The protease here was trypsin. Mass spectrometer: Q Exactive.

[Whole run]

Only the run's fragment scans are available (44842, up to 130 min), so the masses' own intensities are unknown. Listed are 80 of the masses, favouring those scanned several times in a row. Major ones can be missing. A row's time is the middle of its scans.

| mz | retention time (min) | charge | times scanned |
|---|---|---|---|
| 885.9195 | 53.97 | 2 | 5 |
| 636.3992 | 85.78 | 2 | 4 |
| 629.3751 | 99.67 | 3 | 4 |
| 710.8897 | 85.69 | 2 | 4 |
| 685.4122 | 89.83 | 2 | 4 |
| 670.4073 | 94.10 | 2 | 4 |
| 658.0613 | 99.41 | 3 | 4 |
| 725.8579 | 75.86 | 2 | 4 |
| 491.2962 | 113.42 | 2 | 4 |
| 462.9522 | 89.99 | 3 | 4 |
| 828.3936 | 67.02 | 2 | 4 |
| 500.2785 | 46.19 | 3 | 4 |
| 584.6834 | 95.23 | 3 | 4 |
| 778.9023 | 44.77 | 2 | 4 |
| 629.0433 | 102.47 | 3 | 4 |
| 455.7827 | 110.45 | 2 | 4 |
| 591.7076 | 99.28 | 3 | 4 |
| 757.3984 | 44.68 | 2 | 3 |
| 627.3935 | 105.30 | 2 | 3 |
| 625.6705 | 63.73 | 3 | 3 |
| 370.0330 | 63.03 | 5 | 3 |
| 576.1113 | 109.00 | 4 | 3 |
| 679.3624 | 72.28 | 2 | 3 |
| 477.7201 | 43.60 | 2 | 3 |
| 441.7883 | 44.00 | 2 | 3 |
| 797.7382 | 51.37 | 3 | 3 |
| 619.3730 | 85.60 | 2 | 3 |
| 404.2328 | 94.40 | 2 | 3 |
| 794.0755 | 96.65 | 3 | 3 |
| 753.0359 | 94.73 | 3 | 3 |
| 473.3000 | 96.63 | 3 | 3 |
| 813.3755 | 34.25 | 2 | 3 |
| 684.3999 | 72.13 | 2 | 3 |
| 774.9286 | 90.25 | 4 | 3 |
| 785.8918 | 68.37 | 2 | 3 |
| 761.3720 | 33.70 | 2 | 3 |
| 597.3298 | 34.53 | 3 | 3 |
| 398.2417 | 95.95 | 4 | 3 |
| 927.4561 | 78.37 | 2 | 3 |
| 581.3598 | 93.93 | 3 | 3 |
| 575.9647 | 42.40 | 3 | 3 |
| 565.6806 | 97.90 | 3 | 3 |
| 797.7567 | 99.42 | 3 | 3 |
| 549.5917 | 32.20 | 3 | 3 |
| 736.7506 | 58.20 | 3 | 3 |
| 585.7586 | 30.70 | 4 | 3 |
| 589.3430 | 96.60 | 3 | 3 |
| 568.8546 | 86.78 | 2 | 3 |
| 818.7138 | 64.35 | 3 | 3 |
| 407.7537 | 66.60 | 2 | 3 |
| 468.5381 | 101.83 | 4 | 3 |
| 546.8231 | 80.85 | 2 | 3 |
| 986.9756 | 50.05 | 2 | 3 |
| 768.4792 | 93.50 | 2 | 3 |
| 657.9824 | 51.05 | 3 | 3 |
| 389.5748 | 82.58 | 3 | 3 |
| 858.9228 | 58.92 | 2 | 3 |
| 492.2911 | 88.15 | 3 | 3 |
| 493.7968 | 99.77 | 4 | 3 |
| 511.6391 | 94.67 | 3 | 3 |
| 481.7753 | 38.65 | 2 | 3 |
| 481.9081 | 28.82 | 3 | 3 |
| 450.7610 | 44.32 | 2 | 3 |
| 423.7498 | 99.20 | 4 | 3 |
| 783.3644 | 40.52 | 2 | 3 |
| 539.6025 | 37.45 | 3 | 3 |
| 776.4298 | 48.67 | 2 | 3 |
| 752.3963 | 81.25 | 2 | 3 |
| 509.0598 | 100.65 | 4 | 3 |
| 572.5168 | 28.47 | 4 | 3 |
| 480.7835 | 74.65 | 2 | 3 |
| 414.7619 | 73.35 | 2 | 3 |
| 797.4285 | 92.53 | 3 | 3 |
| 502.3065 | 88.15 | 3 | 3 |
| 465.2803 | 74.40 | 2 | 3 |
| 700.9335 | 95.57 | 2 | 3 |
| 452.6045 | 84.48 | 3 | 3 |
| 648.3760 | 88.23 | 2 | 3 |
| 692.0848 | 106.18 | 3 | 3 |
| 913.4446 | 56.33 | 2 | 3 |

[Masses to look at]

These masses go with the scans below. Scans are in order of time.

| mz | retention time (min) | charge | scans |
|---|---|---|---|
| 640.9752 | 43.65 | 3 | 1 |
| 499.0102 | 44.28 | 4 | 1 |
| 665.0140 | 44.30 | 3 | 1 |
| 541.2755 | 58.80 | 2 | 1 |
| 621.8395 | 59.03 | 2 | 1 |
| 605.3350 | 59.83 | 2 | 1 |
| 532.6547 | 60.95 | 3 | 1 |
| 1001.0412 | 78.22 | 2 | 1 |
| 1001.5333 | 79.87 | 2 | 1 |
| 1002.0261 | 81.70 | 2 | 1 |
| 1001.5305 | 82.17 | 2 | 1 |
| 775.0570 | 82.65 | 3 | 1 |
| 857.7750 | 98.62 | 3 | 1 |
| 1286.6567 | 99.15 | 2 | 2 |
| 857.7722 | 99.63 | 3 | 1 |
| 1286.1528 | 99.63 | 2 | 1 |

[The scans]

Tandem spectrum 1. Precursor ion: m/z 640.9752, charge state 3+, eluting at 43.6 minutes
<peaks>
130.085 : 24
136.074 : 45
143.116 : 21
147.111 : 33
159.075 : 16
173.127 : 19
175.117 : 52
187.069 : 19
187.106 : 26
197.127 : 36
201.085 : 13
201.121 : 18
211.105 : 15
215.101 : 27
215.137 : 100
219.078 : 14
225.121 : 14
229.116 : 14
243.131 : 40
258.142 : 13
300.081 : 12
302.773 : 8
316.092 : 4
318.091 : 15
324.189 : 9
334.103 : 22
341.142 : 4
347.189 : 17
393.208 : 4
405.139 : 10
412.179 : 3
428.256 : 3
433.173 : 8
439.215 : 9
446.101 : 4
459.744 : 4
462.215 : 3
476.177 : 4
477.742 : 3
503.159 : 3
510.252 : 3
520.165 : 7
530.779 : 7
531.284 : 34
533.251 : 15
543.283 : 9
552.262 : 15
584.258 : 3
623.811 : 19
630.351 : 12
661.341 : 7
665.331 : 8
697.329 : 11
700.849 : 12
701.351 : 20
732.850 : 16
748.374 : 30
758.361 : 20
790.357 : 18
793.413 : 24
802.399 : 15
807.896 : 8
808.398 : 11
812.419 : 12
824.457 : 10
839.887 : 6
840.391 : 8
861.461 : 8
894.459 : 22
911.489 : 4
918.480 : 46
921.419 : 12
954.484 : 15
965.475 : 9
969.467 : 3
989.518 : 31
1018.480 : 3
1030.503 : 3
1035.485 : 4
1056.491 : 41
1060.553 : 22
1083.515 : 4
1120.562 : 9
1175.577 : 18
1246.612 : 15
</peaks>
Matches:
- ELVDAM(+15.99)ADAAGISKADAEK 90%
Assignments:
* 215.137 = a(2)
* 918.480 = y(9)
* 243.131 = b(2)
* 147.111 = y(1)
* 989.518 = y(10)
* 748.374 = y(7)
* 215.101 = internal VD
* 187.106 = internal VD-28
* 130.085 = y(1)-17
* 1060.553 = y(11)
* 334.103 = internal DAM(+15.99)
* 758.361 = y(16)-64(2+)
* 701.351 = y(15)-64(2+) 13C
* 623.811 = y(13)(2+)
* 173.127 = internal IS-28
* 187.069 = internal DA
* 1175.577 = y(12)
* 201.121 = internal IS
* 790.357 = y(16)(2+)
* 347.189 = y(3)
* 159.075 = internal DA-28
* 732.850 = y(15)(2+)
* 1246.612 = y(13)
* 533.251 = y(5)
* 219.078 = internal AM(+15.99)
* 225.121 = b(2)-18
* 201.085 = internal AE
* 258.142 = y(2)-18
* 700.849 = y(15)-64(2+)
* 808.398 = y(17)-64(2+) 13C
* 697.329 = y(14)(2+)
* 405.139 = internal DAM(+15.99)A
* 439.215 = b(4)-18
* 324.189 = b(3)-18
* 433.173 = internal VDAM(+15.99)
* 665.331 = y(14)-64(2+)
* 861.461 = y(8)
* 807.896 = y(17)-64(2+)
* 840.391 = y(17)(2+) 13C
* 661.341 = y(6)
* 530.779 = y(11)(2+)
* 839.887 = y(17)(2+)
* 459.744 = y(9)(2+)
* 510.252 = b(5)-18
* 462.215 = y(4)

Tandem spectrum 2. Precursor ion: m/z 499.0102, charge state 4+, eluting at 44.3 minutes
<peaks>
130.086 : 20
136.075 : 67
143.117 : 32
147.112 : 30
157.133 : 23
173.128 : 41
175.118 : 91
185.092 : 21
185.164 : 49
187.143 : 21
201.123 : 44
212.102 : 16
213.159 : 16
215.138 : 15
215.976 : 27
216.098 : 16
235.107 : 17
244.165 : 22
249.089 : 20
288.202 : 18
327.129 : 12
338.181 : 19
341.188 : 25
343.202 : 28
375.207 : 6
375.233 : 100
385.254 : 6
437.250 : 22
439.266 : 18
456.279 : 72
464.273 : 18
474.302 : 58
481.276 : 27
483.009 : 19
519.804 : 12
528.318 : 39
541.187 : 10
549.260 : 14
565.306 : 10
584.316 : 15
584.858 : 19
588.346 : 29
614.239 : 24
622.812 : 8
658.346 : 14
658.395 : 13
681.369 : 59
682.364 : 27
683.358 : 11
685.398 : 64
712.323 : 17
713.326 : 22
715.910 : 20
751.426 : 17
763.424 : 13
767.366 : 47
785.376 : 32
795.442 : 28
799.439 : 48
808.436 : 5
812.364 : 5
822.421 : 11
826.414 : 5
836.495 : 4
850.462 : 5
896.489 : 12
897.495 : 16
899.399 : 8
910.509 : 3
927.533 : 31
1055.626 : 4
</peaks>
Matches:
- M(+15.99)ETNADFLKKNPNVSIR 99%
Assignments:
* 375.233 = y(3)
* 175.118 = y(1)
* 685.398 = y(6)
* 474.302 = y(4)
* 799.439 = y(7)
* 528.318 = y(9)(2+)
* 927.533 = y(8)
* 588.346 = y(5)
* 343.202 = y(6)(2+)
* 614.239 = b(6)-64
* 715.910 = y(12)(2+)
* 249.089 = a(2)
* 584.858 = y(10)(2+)
* 483.009 = p-64(4+)
* 439.266 = y(11)(3+)
* 288.202 = y(2)
* 464.273 = y(8)(2+)
* 751.426 = y(13)(2+)
* 658.395 = y(11)(2+)
* 519.804 = y(9)-17(2+)
* 850.462 = y(15)-17(2+)
* 1055.626 = y(9)
* 910.509 = y(8)-17

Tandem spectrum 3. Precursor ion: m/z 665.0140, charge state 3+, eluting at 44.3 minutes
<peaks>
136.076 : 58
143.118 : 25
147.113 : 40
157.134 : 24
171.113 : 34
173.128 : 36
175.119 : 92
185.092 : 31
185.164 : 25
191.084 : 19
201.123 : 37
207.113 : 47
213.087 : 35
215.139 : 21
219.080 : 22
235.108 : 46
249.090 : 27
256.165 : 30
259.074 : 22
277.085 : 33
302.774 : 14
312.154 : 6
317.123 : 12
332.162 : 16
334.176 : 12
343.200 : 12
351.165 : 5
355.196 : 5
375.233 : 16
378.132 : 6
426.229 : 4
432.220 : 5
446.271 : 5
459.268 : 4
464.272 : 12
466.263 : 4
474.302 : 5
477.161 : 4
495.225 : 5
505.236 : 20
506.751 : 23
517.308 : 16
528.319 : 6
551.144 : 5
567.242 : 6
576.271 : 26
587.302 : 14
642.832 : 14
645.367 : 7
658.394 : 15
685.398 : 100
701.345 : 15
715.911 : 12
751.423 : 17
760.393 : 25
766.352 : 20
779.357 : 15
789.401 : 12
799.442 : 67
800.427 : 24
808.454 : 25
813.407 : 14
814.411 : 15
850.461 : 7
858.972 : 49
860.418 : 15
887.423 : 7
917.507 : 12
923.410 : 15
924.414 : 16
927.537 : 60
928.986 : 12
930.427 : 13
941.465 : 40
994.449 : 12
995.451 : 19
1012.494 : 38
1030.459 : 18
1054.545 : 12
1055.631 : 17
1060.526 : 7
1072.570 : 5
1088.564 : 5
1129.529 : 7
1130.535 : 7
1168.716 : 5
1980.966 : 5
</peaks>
The same neutral mass as scan 2, in a different charge state and at about the same time. Shared peaks include scan 2's y(7), y(8), y(8)(2+), y(9), y(9)(2+), y(11)(2+), y(12)(2+) and y(13)(2+).
Matches:
- M(+15.99)ETNADFLKKNPNVSIR 99%
Assignments:
* 685.398 = y(6)
* 175.119 = y(1)
* 799.442 = y(7)
* 927.537 = y(8)
* 858.972 = y(15)(2+)
* 213.087 = b(2)-64
* 277.085 = b(2)
* 249.090 = a(2)
* 808.454 = y(14)(2+)
* 259.074 = b(2)-18
* 751.423 = y(13)(2+)
* 1055.631 = y(9)
* 375.233 = y(3)
* 658.394 = y(11)(2+)
* 715.911 = y(12)(2+)
* 343.200 = y(6)(2+)
* 464.272 = y(8)(2+)
* 850.461 = y(15)-17(2+)
* 528.319 = y(9)(2+)
* 378.132 = b(3)
* 1168.716 = y(10)
* 474.302 = y(4)

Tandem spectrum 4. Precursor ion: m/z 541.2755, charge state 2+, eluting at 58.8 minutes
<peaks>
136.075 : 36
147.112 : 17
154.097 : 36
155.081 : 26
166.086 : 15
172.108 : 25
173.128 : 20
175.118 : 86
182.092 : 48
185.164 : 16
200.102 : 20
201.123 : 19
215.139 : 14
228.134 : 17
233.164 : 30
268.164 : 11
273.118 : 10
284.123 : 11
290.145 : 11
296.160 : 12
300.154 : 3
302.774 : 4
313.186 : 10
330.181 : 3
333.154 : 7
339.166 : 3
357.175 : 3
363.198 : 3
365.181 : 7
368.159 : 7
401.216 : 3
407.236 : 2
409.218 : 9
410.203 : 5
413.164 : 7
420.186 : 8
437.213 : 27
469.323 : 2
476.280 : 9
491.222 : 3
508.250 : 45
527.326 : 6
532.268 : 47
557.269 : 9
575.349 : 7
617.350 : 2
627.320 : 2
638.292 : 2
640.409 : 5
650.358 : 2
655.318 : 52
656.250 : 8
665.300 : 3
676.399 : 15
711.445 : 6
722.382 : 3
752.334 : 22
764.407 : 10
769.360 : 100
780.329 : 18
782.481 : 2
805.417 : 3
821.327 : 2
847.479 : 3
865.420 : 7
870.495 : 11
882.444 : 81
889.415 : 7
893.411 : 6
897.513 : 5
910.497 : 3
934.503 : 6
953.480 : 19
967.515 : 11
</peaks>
Matches:
- QAINFAFN(+0.98)R 99%
Assignments:
* 769.360 = y(6)
* 175.118 = y(1)
* 882.444 = y(7)
* 655.318 = y(5)
* 182.092 = b(2)-18
* 532.268 = p-18(2+)
* 508.250 = y(4)
* 437.213 = y(3)
* 172.108 = a(2)
* 752.334 = y(6)-17
* 200.102 = b(2)
* 953.480 = y(8)
* 228.134 = internal IN
* 296.160 = b(3)-17
* 290.145 = y(2)
* 273.118 = y(2)-17
* 313.186 = b(3)
* 409.218 = b(4)-18
* 557.269 = b(5)-17
* 420.186 = y(3)-17
* 333.154 = internal NFA
* 889.415 = b(8)-18
* 865.420 = y(7)-17
* 410.203 = b(4)-17
* 491.222 = y(4)-17
* 638.292 = y(5)-17
* 627.320 = b(6)-18

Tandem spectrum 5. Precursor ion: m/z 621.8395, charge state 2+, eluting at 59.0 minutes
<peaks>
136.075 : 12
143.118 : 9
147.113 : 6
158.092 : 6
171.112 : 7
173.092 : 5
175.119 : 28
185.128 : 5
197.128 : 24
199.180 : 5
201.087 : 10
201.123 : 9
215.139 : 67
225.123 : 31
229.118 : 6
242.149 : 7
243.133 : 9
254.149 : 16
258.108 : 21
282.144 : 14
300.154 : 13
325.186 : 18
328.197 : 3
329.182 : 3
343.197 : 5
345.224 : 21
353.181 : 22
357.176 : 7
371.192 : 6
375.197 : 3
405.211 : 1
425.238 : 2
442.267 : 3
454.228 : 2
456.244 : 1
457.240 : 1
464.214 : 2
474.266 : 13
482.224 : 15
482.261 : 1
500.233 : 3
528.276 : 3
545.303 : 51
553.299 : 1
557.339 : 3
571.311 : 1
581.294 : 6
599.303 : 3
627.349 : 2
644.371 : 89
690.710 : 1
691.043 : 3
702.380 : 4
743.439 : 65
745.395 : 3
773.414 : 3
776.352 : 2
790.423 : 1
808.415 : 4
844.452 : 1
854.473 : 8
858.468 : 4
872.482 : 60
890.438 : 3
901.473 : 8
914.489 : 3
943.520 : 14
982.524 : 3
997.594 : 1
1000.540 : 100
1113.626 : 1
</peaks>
Matches:
- ELGAEVVAEGLR 99%
Assignments:
* 1000.540 = y(10)
* 644.371 = y(6)
* 215.139 = a(2)
* 743.439 = y(7)
* 872.482 = y(8)
* 545.303 = y(5)
* 225.123 = b(2)-18
* 175.119 = y(1)
* 353.181 = b(4)-18
* 258.108 = internal GAE
* 345.224 = y(3)
* 482.224 = b(5)-18
* 282.144 = b(3)-18
* 943.520 = y(9)
* 300.154 = b(3)
* 474.266 = y(4)
* 201.087 = internal AE
* 201.123 = internal EV-28
* 143.118 = internal LG-28
* 243.133 = b(2)
* 854.473 = y(8)-18
* 171.112 = internal LG
* 242.149 = internal LGA
* 357.176 = internal GAEV
* 229.118 = internal EV
* 158.092 = y(1)-17
* 371.192 = b(4)
* 581.294 = b(6)-18
* 173.092 = internal AE-28
* 343.197 = a(4)
* 528.276 = y(5)-17
* 500.233 = b(5)
* 599.303 = b(6)
* 982.524 = y(10)-18
* 328.197 = y(3)-17
* 627.349 = y(6)-17
* 457.240 = y(4)-17
* 571.311 = a(6)
* 1113.626 = y(11)

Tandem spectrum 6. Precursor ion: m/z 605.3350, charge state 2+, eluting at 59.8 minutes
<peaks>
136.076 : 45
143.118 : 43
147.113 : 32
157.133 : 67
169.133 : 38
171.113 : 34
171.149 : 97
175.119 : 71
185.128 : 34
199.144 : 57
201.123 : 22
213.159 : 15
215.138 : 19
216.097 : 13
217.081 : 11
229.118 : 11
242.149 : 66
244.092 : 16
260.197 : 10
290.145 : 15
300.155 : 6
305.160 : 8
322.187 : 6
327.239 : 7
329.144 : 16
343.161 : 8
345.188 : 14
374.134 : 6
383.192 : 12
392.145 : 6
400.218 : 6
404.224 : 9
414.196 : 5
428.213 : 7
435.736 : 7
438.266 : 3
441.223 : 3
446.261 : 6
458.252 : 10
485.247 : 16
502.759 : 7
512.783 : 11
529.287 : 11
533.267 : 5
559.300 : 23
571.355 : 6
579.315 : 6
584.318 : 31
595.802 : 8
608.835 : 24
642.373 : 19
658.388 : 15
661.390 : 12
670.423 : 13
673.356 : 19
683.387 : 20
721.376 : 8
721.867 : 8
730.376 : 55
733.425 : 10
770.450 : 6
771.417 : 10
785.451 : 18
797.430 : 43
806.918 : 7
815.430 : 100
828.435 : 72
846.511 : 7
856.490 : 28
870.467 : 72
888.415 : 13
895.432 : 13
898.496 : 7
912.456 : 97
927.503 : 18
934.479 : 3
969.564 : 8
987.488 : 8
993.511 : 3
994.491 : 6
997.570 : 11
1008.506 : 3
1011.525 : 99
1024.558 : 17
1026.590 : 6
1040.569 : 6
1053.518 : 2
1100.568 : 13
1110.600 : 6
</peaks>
Matches:
- VVVDNVVYFR 99%
Assignments:
* 1011.525 = y(8)
* 171.149 = a(2)
* 912.456 = y(7)
* 870.467 = b(8)-18
* 175.119 = y(1)
* 199.144 = b(2)
* 136.076 = imm. Y
* 797.430 = y(6)
* 584.318 = y(4)
* 683.387 = y(5)
* 329.144 = internal VDN
* 485.247 = y(3)
* 895.432 = y(7)-17
* 305.160 = y(2)-17
* 428.213 = internal VVDN
* 1110.600 = y(9)
* 322.187 = y(2)
* 994.491 = y(8)-17
* 993.511 = y(8)-18

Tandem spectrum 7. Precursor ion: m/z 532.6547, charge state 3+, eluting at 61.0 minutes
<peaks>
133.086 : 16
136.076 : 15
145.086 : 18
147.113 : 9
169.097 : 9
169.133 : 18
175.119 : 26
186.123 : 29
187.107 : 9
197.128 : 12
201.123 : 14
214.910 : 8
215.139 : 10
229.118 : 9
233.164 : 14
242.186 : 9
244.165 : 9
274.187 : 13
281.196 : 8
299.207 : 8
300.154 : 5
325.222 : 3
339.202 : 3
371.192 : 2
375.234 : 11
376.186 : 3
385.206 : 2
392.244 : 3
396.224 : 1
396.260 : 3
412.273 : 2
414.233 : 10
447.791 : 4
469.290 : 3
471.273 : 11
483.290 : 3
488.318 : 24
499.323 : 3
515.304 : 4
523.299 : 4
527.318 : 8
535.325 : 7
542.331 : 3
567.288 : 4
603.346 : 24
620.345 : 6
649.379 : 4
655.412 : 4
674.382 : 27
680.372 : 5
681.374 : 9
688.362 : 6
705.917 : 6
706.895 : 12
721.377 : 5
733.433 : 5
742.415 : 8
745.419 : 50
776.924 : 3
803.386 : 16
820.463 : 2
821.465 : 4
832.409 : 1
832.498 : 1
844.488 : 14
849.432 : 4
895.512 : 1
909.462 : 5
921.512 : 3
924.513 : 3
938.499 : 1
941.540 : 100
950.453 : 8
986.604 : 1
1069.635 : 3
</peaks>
Matches:
- GKLDIKPVAADLLSR 99%
Assignments:
* 941.540 = y(9)
* 745.419 = y(7)
* 186.123 = b(2)
* 674.382 = y(6)
* 175.119 = y(1)
* 603.346 = y(5)
* 488.318 = y(4)
* 169.133 = internal PV-28
* 201.123 = internal LS
* 844.488 = y(8)
* 197.128 = internal PV
* 375.234 = y(3)
* 471.273 = y(9)(2+)
* 414.233 = b(4)
* 169.097 = b(2)-17
* 242.186 = internal KL
* 229.118 = internal LD
* 281.196 = b(3)-18
* 527.318 = b(5)
* 299.207 = b(3)
* 535.325 = y(10)(2+)
* 705.917 = y(13)(2+)
* 300.154 = internal ADL
* 649.379 = y(12)(2+)
* 655.412 = b(6)
* 924.513 = y(9)-17
* 396.260 = internal KPVA
* 499.323 = a(5)
* 339.202 = internal PVAA
* 325.222 = internal KPV
* 1069.635 = y(10)
* 371.192 = internal AADL
* 396.224 = b(4)-18

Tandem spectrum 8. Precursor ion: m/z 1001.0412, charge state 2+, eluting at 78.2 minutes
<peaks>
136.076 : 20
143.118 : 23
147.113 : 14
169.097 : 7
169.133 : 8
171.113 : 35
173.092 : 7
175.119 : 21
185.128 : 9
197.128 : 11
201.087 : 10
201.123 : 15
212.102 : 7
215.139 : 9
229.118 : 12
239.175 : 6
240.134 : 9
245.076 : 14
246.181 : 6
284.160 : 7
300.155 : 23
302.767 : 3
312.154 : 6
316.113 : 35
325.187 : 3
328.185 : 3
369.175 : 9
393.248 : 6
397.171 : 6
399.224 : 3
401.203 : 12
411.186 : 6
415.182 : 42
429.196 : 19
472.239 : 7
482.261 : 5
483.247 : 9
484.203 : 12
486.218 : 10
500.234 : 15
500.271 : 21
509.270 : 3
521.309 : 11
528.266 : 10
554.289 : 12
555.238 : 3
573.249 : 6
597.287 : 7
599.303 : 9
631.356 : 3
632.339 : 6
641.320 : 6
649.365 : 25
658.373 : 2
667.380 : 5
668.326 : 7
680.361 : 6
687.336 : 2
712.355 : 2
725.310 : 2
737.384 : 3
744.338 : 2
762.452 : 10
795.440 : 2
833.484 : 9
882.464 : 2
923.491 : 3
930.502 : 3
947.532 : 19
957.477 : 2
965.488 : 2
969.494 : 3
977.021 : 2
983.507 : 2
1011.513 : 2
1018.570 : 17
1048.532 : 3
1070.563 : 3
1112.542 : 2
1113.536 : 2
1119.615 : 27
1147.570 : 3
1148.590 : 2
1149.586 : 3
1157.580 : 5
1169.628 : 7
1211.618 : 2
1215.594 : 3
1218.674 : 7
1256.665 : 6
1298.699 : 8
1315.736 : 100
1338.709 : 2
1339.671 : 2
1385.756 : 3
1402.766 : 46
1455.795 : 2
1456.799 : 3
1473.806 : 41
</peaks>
Matches:
- VAEDIASPVTANAIQQFVK 99%
Assignments:
* 1315.736 = y(12)
* 1402.766 = y(13)
* 415.182 = b(4)
* 1473.806 = y(14)
* 316.113 = internal AED
* 171.113 = b(2)
* 1119.615 = y(10)
* 649.365 = y(5)
* 143.118 = a(2)
* 300.155 = b(3)
* 500.271 = a(5)
* 429.196 = internal AEDI
* 947.532 = y(8)
* 1018.570 = y(9)
* 201.123 = internal VT
* 147.113 = y(1)
* 245.076 = internal ED
* 229.118 = internal DI
* 197.128 = internal PV
* 521.309 = y(4)
* 762.452 = y(6)
* 201.087 = internal AE
* 528.266 = b(5)
* 185.128 = internal IA
* 599.303 = b(6)
* 833.484 = y(7)
* 169.133 = internal PV-28
* 1298.699 = y(12)-17
* 1218.674 = y(11)
* 173.092 = internal TA
* 284.160 = internal SPV
* 668.326 = b(7)-18
* 393.248 = y(3)
* 632.339 = y(5)-17
* 246.181 = y(2)
* 397.171 = b(4)-18
* 1456.799 = y(14)-18 13C
* 930.502 = y(8)-17
* 658.373 = y(12)(2+)
* 983.507 = b(10)
* 1455.795 = y(14)-18
* 882.464 = b(9)
* 965.488 = b(10)-18

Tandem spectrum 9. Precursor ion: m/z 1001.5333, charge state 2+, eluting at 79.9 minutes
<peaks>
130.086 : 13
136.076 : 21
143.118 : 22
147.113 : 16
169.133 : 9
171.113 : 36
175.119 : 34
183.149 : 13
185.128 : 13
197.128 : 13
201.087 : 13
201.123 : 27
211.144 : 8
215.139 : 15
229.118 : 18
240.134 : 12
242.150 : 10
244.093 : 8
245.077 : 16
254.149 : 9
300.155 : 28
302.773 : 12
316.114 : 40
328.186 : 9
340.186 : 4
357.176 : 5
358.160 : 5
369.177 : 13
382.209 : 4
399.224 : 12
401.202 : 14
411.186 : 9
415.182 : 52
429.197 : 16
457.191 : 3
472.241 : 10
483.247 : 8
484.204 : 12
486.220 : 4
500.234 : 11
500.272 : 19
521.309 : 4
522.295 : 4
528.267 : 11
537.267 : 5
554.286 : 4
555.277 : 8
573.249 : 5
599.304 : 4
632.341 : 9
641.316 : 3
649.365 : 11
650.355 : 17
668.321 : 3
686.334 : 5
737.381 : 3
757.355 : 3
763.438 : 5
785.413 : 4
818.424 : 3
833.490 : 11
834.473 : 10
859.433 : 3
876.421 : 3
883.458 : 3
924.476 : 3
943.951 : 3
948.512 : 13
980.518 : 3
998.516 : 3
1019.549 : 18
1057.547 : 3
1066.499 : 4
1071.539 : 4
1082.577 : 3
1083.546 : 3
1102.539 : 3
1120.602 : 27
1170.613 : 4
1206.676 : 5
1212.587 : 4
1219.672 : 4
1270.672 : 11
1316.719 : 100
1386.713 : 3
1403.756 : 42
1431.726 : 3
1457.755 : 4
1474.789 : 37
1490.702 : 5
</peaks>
Against scan 8, this peptide measures about 0.98 Da heavier. The peaks in common include scan 8's b(2), b(3), b(4), b(5), b(6), y(1) and y(4). Moved by the same mass: scan 8's y(5) to 650.355, y(6) to 763.438, y(7) to 834.473, y(8) to 948.512, y(9) to 1019.549.
Matches:
- VAEDIASPVTANAIQ(+0.98)QFVK 75%
- VAEDIASPVTANAIQQ(+0.98)FVK 20%
The peaks do not settle the modification site.
Assignments (first sequence):
* 1316.719 = y(12)
* 415.182 = b(4)
* 1403.756 = y(13)
* 316.114 = internal AED
* 1474.789 = y(14)
* 171.113 = b(2)
* 300.155 = b(3)
* 1120.602 = y(10)
* 201.123 = internal VT
* 143.118 = a(2)
* 500.272 = a(5)
* 229.118 = internal DI
* 1019.549 = y(9)
* 650.355 = y(5)
* 147.113 = y(1)
* 429.197 = internal AEDI
* 245.077 = internal ED
* 185.128 = internal IA
* 130.086 = y(1)-17
* 948.512 = y(8)
* 201.087 = internal AE
* 197.128 = internal PV
* 528.267 = b(5)
* 834.473 = y(7)
* 169.133 = internal PV-28
* 358.160 = internal EDI
* 763.438 = y(6)
* 686.334 = b(7)
* 599.304 = b(6)
* 1219.672 = y(11)
* 1457.755 = y(14)-17
* 521.309 = y(4)
* 668.321 = b(7)-18
* 1386.713 = y(13)-17

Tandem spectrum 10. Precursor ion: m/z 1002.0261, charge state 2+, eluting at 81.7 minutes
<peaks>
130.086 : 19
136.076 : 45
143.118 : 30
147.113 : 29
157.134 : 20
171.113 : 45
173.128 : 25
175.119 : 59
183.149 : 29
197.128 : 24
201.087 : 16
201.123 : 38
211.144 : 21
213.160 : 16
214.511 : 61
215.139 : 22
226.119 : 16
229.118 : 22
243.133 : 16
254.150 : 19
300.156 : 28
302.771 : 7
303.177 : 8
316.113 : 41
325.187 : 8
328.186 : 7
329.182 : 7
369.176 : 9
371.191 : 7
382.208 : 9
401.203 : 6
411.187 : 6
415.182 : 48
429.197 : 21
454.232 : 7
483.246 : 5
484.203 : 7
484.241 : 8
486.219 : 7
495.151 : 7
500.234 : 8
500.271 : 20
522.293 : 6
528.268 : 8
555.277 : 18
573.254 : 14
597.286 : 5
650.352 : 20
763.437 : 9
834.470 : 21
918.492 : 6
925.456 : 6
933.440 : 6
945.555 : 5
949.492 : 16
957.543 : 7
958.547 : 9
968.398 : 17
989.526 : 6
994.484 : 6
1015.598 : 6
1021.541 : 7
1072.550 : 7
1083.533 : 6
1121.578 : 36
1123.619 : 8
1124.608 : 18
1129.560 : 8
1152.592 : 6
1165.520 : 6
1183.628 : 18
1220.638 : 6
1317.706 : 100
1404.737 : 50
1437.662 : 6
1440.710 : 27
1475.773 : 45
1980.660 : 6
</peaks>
Against scan 8, this peptide measures about 1.97 Da heavier. The peaks in common include scan 8's b(2), b(3), b(4), b(5) and y(1). Shifted by that mass: that scan's y(8) to 949.492, y(10) to 1121.578, y(11) to 1220.638, y(12) to 1317.706, y(13) to 1404.737.
Matches:
- VAEDIASPVTAN(+0.98)AIQQ(+0.98)FVK 95%
Assignments:
* 1317.706 = y(12)
* 1404.737 = y(13)
* 415.182 = b(4)
* 171.113 = b(2)
* 1475.773 = y(14)
* 316.113 = internal AED
* 1121.578 = y(10)
* 143.118 = a(2)
* 147.113 = y(1)
* 300.156 = b(3)
* 834.470 = y(7)
* 429.197 = internal AEDI
* 500.271 = a(5)
* 650.352 = y(5)
* 130.086 = y(1)-17
* 555.277 = internal PVTAN(+0.98)A
* 949.492 = y(8)
* 763.437 = y(6)
* 484.241 = internal PVTAN(+0.98)
* 528.268 = b(5)
* 371.191 = internal IQQ(+0.98)
* 522.293 = y(4)
* 1220.638 = y(11)

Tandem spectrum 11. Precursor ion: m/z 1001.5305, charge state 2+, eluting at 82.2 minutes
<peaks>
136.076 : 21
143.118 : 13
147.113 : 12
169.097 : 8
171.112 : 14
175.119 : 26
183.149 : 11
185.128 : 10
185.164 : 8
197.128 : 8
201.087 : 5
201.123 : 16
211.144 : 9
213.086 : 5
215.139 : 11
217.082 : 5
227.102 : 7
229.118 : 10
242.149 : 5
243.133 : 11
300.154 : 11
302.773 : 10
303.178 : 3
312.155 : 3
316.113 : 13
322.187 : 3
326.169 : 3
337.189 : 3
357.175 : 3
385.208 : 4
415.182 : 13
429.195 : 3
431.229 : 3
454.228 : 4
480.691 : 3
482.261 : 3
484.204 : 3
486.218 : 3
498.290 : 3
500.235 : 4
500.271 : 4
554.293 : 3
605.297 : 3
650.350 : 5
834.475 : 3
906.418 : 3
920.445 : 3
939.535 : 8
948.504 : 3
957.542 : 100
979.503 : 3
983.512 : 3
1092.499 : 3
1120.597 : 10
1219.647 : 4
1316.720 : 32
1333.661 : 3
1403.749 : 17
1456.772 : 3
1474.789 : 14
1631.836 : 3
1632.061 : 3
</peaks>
Relative to scan 10, the neutral mass is about 0.99 Da lighter. Shared peaks include that scan's b(2), b(3), b(4), y(1), y(5) and y(7). Shifted by that mass: scan 10's y(10) to 1120.597, y(12) to 1316.720, y(13) to 1403.749, y(14) to 1474.789.
Matches:
- VAEDIASPVTANAIQ(+0.98)QFVK 55%
- VAEDIASPVTANAIQQ(+0.98)FVK 45%
The peaks do not settle the modification site.
Assignments (first sequence):
* 1316.720 = y(12)
* 1403.749 = y(13)
* 1474.789 = y(14)
* 171.112 = b(2)
* 143.118 = a(2)
* 316.113 = internal AED
* 415.182 = b(4)
* 147.113 = y(1)
* 300.154 = b(3)
* 1120.597 = y(10)
* 650.350 = y(5)
* 385.208 = internal SPVT
* 983.512 = b(10)
* 429.195 = internal AEDI
* 1456.772 = y(14)-18
* 834.475 = y(7)
* 554.293 = internal PVTANA

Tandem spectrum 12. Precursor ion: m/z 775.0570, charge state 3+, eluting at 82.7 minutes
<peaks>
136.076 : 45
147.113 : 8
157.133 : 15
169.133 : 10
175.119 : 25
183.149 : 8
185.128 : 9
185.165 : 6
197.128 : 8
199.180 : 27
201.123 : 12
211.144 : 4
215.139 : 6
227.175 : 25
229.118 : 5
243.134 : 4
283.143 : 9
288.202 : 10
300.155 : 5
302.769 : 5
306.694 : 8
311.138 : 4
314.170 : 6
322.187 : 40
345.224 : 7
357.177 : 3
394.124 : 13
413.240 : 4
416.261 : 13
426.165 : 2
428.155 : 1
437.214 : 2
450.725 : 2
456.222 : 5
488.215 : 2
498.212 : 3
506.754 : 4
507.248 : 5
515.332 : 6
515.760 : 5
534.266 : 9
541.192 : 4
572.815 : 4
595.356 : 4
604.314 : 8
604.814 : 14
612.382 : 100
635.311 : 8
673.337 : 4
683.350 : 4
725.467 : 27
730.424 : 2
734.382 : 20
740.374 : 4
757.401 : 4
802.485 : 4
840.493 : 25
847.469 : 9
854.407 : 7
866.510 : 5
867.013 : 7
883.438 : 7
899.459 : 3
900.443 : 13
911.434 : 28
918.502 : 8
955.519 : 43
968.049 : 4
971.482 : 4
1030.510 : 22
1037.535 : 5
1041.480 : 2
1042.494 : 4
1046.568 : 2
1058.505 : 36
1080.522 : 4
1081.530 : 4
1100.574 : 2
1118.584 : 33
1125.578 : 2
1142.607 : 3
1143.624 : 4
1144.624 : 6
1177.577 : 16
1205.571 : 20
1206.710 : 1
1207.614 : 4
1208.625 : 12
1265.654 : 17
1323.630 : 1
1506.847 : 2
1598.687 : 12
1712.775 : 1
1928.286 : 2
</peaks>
Matches:
- YRVTYGNGFFYDDLPVAGLR 99%
Assignments:
* 612.382 = y(6)
* 136.076 = imm. Y
* 955.519 = y(9)
* 1058.505 = b(9)
* 1118.584 = y(10)
* 911.434 = b(8)
* 725.467 = y(7)
* 175.119 = y(1)
* 840.493 = y(8)
* 1030.510 = a(9)
* 1205.571 = b(10)
* 1265.654 = y(11)
* 1177.577 = a(10)
* 394.124 = internal YDD
* 416.261 = y(4)
* 201.123 = internal VT
* 1598.687 = b(13)
* 169.133 = internal PV-28
* 288.202 = y(2)
* 283.143 = internal FY-28
* 197.128 = internal PV
* 306.694 = y(6)(2+)
* 183.149 = internal LP-28
* 854.407 = b(7)
* 883.438 = a(8)
* 345.224 = y(3)
* 515.332 = y(5)
* 229.118 = internal DL
* 456.222 = b(8)(2+)
* 211.144 = internal LP
* 683.350 = b(5)
* 595.356 = y(6)-17
* 311.138 = internal FY
* 740.374 = b(6)
* 541.192 = internal FYDD
* 1041.480 = b(9)-17
* 1100.574 = y(10)-18
* 426.165 = internal FYD

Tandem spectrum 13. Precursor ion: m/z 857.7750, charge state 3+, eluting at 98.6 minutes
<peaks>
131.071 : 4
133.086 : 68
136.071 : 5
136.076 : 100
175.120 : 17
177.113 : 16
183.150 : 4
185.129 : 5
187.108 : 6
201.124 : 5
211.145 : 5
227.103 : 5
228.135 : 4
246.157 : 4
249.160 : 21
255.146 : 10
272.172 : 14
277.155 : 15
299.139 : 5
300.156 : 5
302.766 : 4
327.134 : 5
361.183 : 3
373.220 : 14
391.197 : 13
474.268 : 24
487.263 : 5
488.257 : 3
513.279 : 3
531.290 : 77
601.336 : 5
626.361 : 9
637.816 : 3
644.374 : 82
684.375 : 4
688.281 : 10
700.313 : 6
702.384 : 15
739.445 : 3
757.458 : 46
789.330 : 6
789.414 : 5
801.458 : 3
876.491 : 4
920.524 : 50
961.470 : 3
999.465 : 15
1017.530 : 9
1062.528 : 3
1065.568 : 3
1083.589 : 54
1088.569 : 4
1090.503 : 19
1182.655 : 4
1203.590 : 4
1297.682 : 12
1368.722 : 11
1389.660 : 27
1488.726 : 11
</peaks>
Matches:
- YLNPLTSDGEIADVYYIIGTTPR 99%
Assignments:
* 136.076 = imm. Y
* 644.374 = y(6)
* 531.290 = y(5)
* 1083.589 = y(9)
* 920.524 = y(8)
* 757.458 = y(7)
* 1389.660 = b(13)
* 474.268 = y(4)
* 249.160 = a(2)
* 1090.503 = b(10)
* 175.120 = y(1)
* 277.155 = b(2)
* 702.384 = b(6)
* 373.220 = y(3)
* 272.172 = y(2)
* 391.197 = b(3)
* 1297.682 = y(11)
* 1488.726 = b(14)
* 1368.722 = y(12)
* 255.146 = y(2)-17
* 626.361 = y(6)-18
* 300.156 = internal GEI
* 299.139 = internal YY-28
* 327.134 = internal YY
* 601.336 = b(5)
* 185.129 = internal IA
* 211.145 = internal PL
* 789.414 = b(7)
* 1182.655 = y(10)
* 1203.590 = b(11)
* 183.150 = internal PL-28
* 228.135 = internal LN
* 684.375 = b(6)-18
* 513.279 = y(5)-18
* 1065.568 = y(9)-18
* 961.470 = b(9)
* 739.445 = y(7)-18
* 488.257 = b(4)

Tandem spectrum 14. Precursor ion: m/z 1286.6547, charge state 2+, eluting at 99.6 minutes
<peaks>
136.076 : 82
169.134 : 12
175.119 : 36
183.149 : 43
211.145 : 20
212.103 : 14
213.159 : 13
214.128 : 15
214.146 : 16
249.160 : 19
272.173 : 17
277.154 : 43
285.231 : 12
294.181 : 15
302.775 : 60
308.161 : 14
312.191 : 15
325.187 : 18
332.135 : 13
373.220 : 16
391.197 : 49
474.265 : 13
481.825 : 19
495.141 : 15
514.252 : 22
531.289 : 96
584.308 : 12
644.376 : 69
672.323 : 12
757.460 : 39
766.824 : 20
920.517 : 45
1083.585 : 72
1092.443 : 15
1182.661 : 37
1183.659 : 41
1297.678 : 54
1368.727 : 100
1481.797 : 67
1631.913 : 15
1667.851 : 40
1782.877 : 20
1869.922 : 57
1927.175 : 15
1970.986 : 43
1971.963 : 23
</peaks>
Matches:
- YLNPLTSDGEIADVYYIIGTTPR as its M+1 isotope 99%
Assignments:
* 1368.727 = y(12)
* 531.289 = y(5)
* 136.076 = imm. Y
* 1083.585 = y(9)
* 644.376 = y(6)
* 1481.797 = y(13)
* 1869.922 = y(17)
* 1297.678 = y(11)
* 391.197 = b(3)
* 920.517 = y(8)
* 277.154 = b(2)
* 183.149 = internal PL-28
* 1970.986 = y(18)
* 1183.659 = y(10) 13C
* 1667.851 = y(15)
* 757.460 = y(7)
* 1182.661 = y(10)
* 175.119 = y(1)
* 514.252 = internal PLTSD
* 211.145 = internal PL
* 1782.877 = y(16)
* 249.160 = a(2)
* 325.187 = internal LNP
* 272.173 = y(2)
* 373.220 = y(3)
* 294.181 = internal PLT-18
* 312.191 = internal PLT
* 212.103 = internal NP
* 474.265 = y(4)
* 584.308 = b(5)-17

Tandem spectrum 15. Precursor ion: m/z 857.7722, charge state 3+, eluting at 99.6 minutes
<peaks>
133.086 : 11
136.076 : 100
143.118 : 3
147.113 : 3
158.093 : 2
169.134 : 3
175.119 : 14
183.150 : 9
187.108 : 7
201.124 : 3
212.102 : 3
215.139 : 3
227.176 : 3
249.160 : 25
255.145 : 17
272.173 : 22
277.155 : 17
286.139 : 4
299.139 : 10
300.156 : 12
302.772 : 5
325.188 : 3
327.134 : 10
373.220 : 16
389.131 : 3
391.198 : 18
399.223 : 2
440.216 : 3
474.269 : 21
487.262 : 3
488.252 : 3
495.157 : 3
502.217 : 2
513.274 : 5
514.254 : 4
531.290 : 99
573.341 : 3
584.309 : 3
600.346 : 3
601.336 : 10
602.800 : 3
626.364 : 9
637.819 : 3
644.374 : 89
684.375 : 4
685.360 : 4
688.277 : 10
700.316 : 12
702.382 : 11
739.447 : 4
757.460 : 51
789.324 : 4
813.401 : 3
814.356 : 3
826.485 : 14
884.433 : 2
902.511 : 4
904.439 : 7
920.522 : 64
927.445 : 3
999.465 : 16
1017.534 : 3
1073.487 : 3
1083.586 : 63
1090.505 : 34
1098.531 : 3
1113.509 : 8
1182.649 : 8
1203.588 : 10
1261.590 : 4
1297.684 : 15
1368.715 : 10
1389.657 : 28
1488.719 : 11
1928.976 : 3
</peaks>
Same precursor as scan 13. The peaks in common include scan 13's y(5), y(6), y(7), y(8), y(9), y(10), y(11) and y(12).
Matches:
- YLNPLTSDGEIADVYYIIGTTPR 99%
Assignments:
* 136.076 = imm. Y
* 531.290 = y(5)
* 644.374 = y(6)
* 920.522 = y(8)
* 1083.586 = y(9)
* 757.460 = y(7)
* 1090.505 = b(10)
* 1389.657 = b(13)
* 249.160 = a(2)
* 272.173 = y(2)
* 474.269 = y(4)
* 391.198 = b(3)
* 277.155 = b(2)
* 255.145 = y(2)-17
* 373.220 = y(3)
* 1297.684 = y(11)
* 175.119 = y(1)
* 300.156 = internal GEI
* 702.382 = b(6)
* 1488.719 = b(14)
* 327.134 = internal YY
* 299.139 = internal YY-28
* 601.336 = b(5)
* 1203.588 = b(11)
* 1368.715 = y(12)
* 626.364 = y(6)-18
* 1182.649 = y(10)
* 904.439 = b(8)
* 513.274 = y(5)-18
* 902.511 = y(8)-18
* 514.254 = internal PLTSD
* 685.360 = b(6)-17
* 286.139 = internal ADV
* 684.375 = b(6)-18
* 739.447 = y(7)-18
* 573.341 = a(5)
* 488.252 = b(4)
* 212.102 = internal NP
* 215.139 = internal LT
* 227.176 = internal II
* 440.216 = internal YYI
* 389.131 = internal SDGE
* 1073.487 = b(10)-17
* 325.188 = internal LNP
* 584.309 = b(5)-17
* 158.093 = y(1)-17
* 399.223 = internal PLTS

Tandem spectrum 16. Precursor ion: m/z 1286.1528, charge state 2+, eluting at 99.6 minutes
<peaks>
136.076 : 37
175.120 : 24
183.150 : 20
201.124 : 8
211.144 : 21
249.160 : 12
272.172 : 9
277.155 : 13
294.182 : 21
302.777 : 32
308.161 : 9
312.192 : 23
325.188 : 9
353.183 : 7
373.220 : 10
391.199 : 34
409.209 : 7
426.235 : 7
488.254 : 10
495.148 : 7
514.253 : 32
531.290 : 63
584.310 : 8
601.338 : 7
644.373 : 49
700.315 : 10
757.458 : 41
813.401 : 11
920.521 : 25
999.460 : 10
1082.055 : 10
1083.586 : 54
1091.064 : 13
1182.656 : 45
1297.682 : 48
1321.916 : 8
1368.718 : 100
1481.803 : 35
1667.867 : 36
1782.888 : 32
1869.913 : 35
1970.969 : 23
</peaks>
The same neutral mass as scan 15, in a different charge state and at about the same time. The peaks in common include that scan's y(5), y(6), y(7), y(8), y(9), y(10), y(11) and y(12).
Matches:
- YLNPLTSDGEIADVYYIIGTTPR 99%
Assignments:
* 1368.718 = y(12)
* 531.290 = y(5)
* 1083.586 = y(9)
* 644.373 = y(6)
* 1297.682 = y(11)
* 1182.656 = y(10)
* 757.458 = y(7)
* 136.076 = imm. Y
* 1667.867 = y(15)
* 1481.803 = y(13)
* 1869.913 = y(17)
* 391.199 = b(3)
* 1782.888 = y(16)
* 514.253 = internal PLTSD
* 920.521 = y(8)
* 175.120 = y(1)
* 312.192 = internal PLT
* 1970.969 = y(18)
* 211.144 = internal PL
* 294.182 = internal PLT-18
* 183.150 = internal PL-28
* 277.155 = b(2)
* 1091.064 = y(20)(2+)
* 249.160 = a(2)
* 1082.055 = y(20)-18(2+)
* 373.220 = y(3)
* 488.254 = b(4)
* 325.188 = internal LNP
* 272.172 = y(2)
* 584.310 = b(5)-17
* 601.338 = b(5)
* 426.235 = internal NPLT

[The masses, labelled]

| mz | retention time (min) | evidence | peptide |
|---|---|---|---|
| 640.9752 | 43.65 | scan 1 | ELVDAM(+15.99)ADAAGISKADAEK |
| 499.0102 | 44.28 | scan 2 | M(+15.99)ETNADFLKKNPNVSIR |
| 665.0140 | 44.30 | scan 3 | M(+15.99)ETNADFLKKNPNVSIR |
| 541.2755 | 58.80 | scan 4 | QAINFAFN(+0.98)R |
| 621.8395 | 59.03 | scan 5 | ELGAEVVAEGLR |
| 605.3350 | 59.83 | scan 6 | VVVDNVVYFR |
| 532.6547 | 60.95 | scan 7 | GKLDIKPVAADLLSR |
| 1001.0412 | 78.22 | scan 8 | VAEDIASPVTANAIQQFVK |
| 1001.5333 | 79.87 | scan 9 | VAEDIASPVTANAIQ(+0.98)QFVK (site uncertain) |
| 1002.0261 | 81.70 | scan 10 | VAEDIASPVTAN(+0.98)AIQQ(+0.98)FVK |
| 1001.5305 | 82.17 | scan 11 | VAEDIASPVTANAIQ(+0.98)QFVK (site uncertain) |
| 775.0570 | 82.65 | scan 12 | YRVTYGNGFFYDDLPVAGLR |
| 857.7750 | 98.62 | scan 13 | YLNPLTSDGEIADVYYIIGTTPR |
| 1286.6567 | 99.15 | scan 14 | YLNPLTSDGEIADVYYIIGTTPR as its M+1 isotope |
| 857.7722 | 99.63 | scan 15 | YLNPLTSDGEIADVYYIIGTTPR |
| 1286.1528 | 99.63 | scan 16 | YLNPLTSDGEIADVYYIIGTTPR |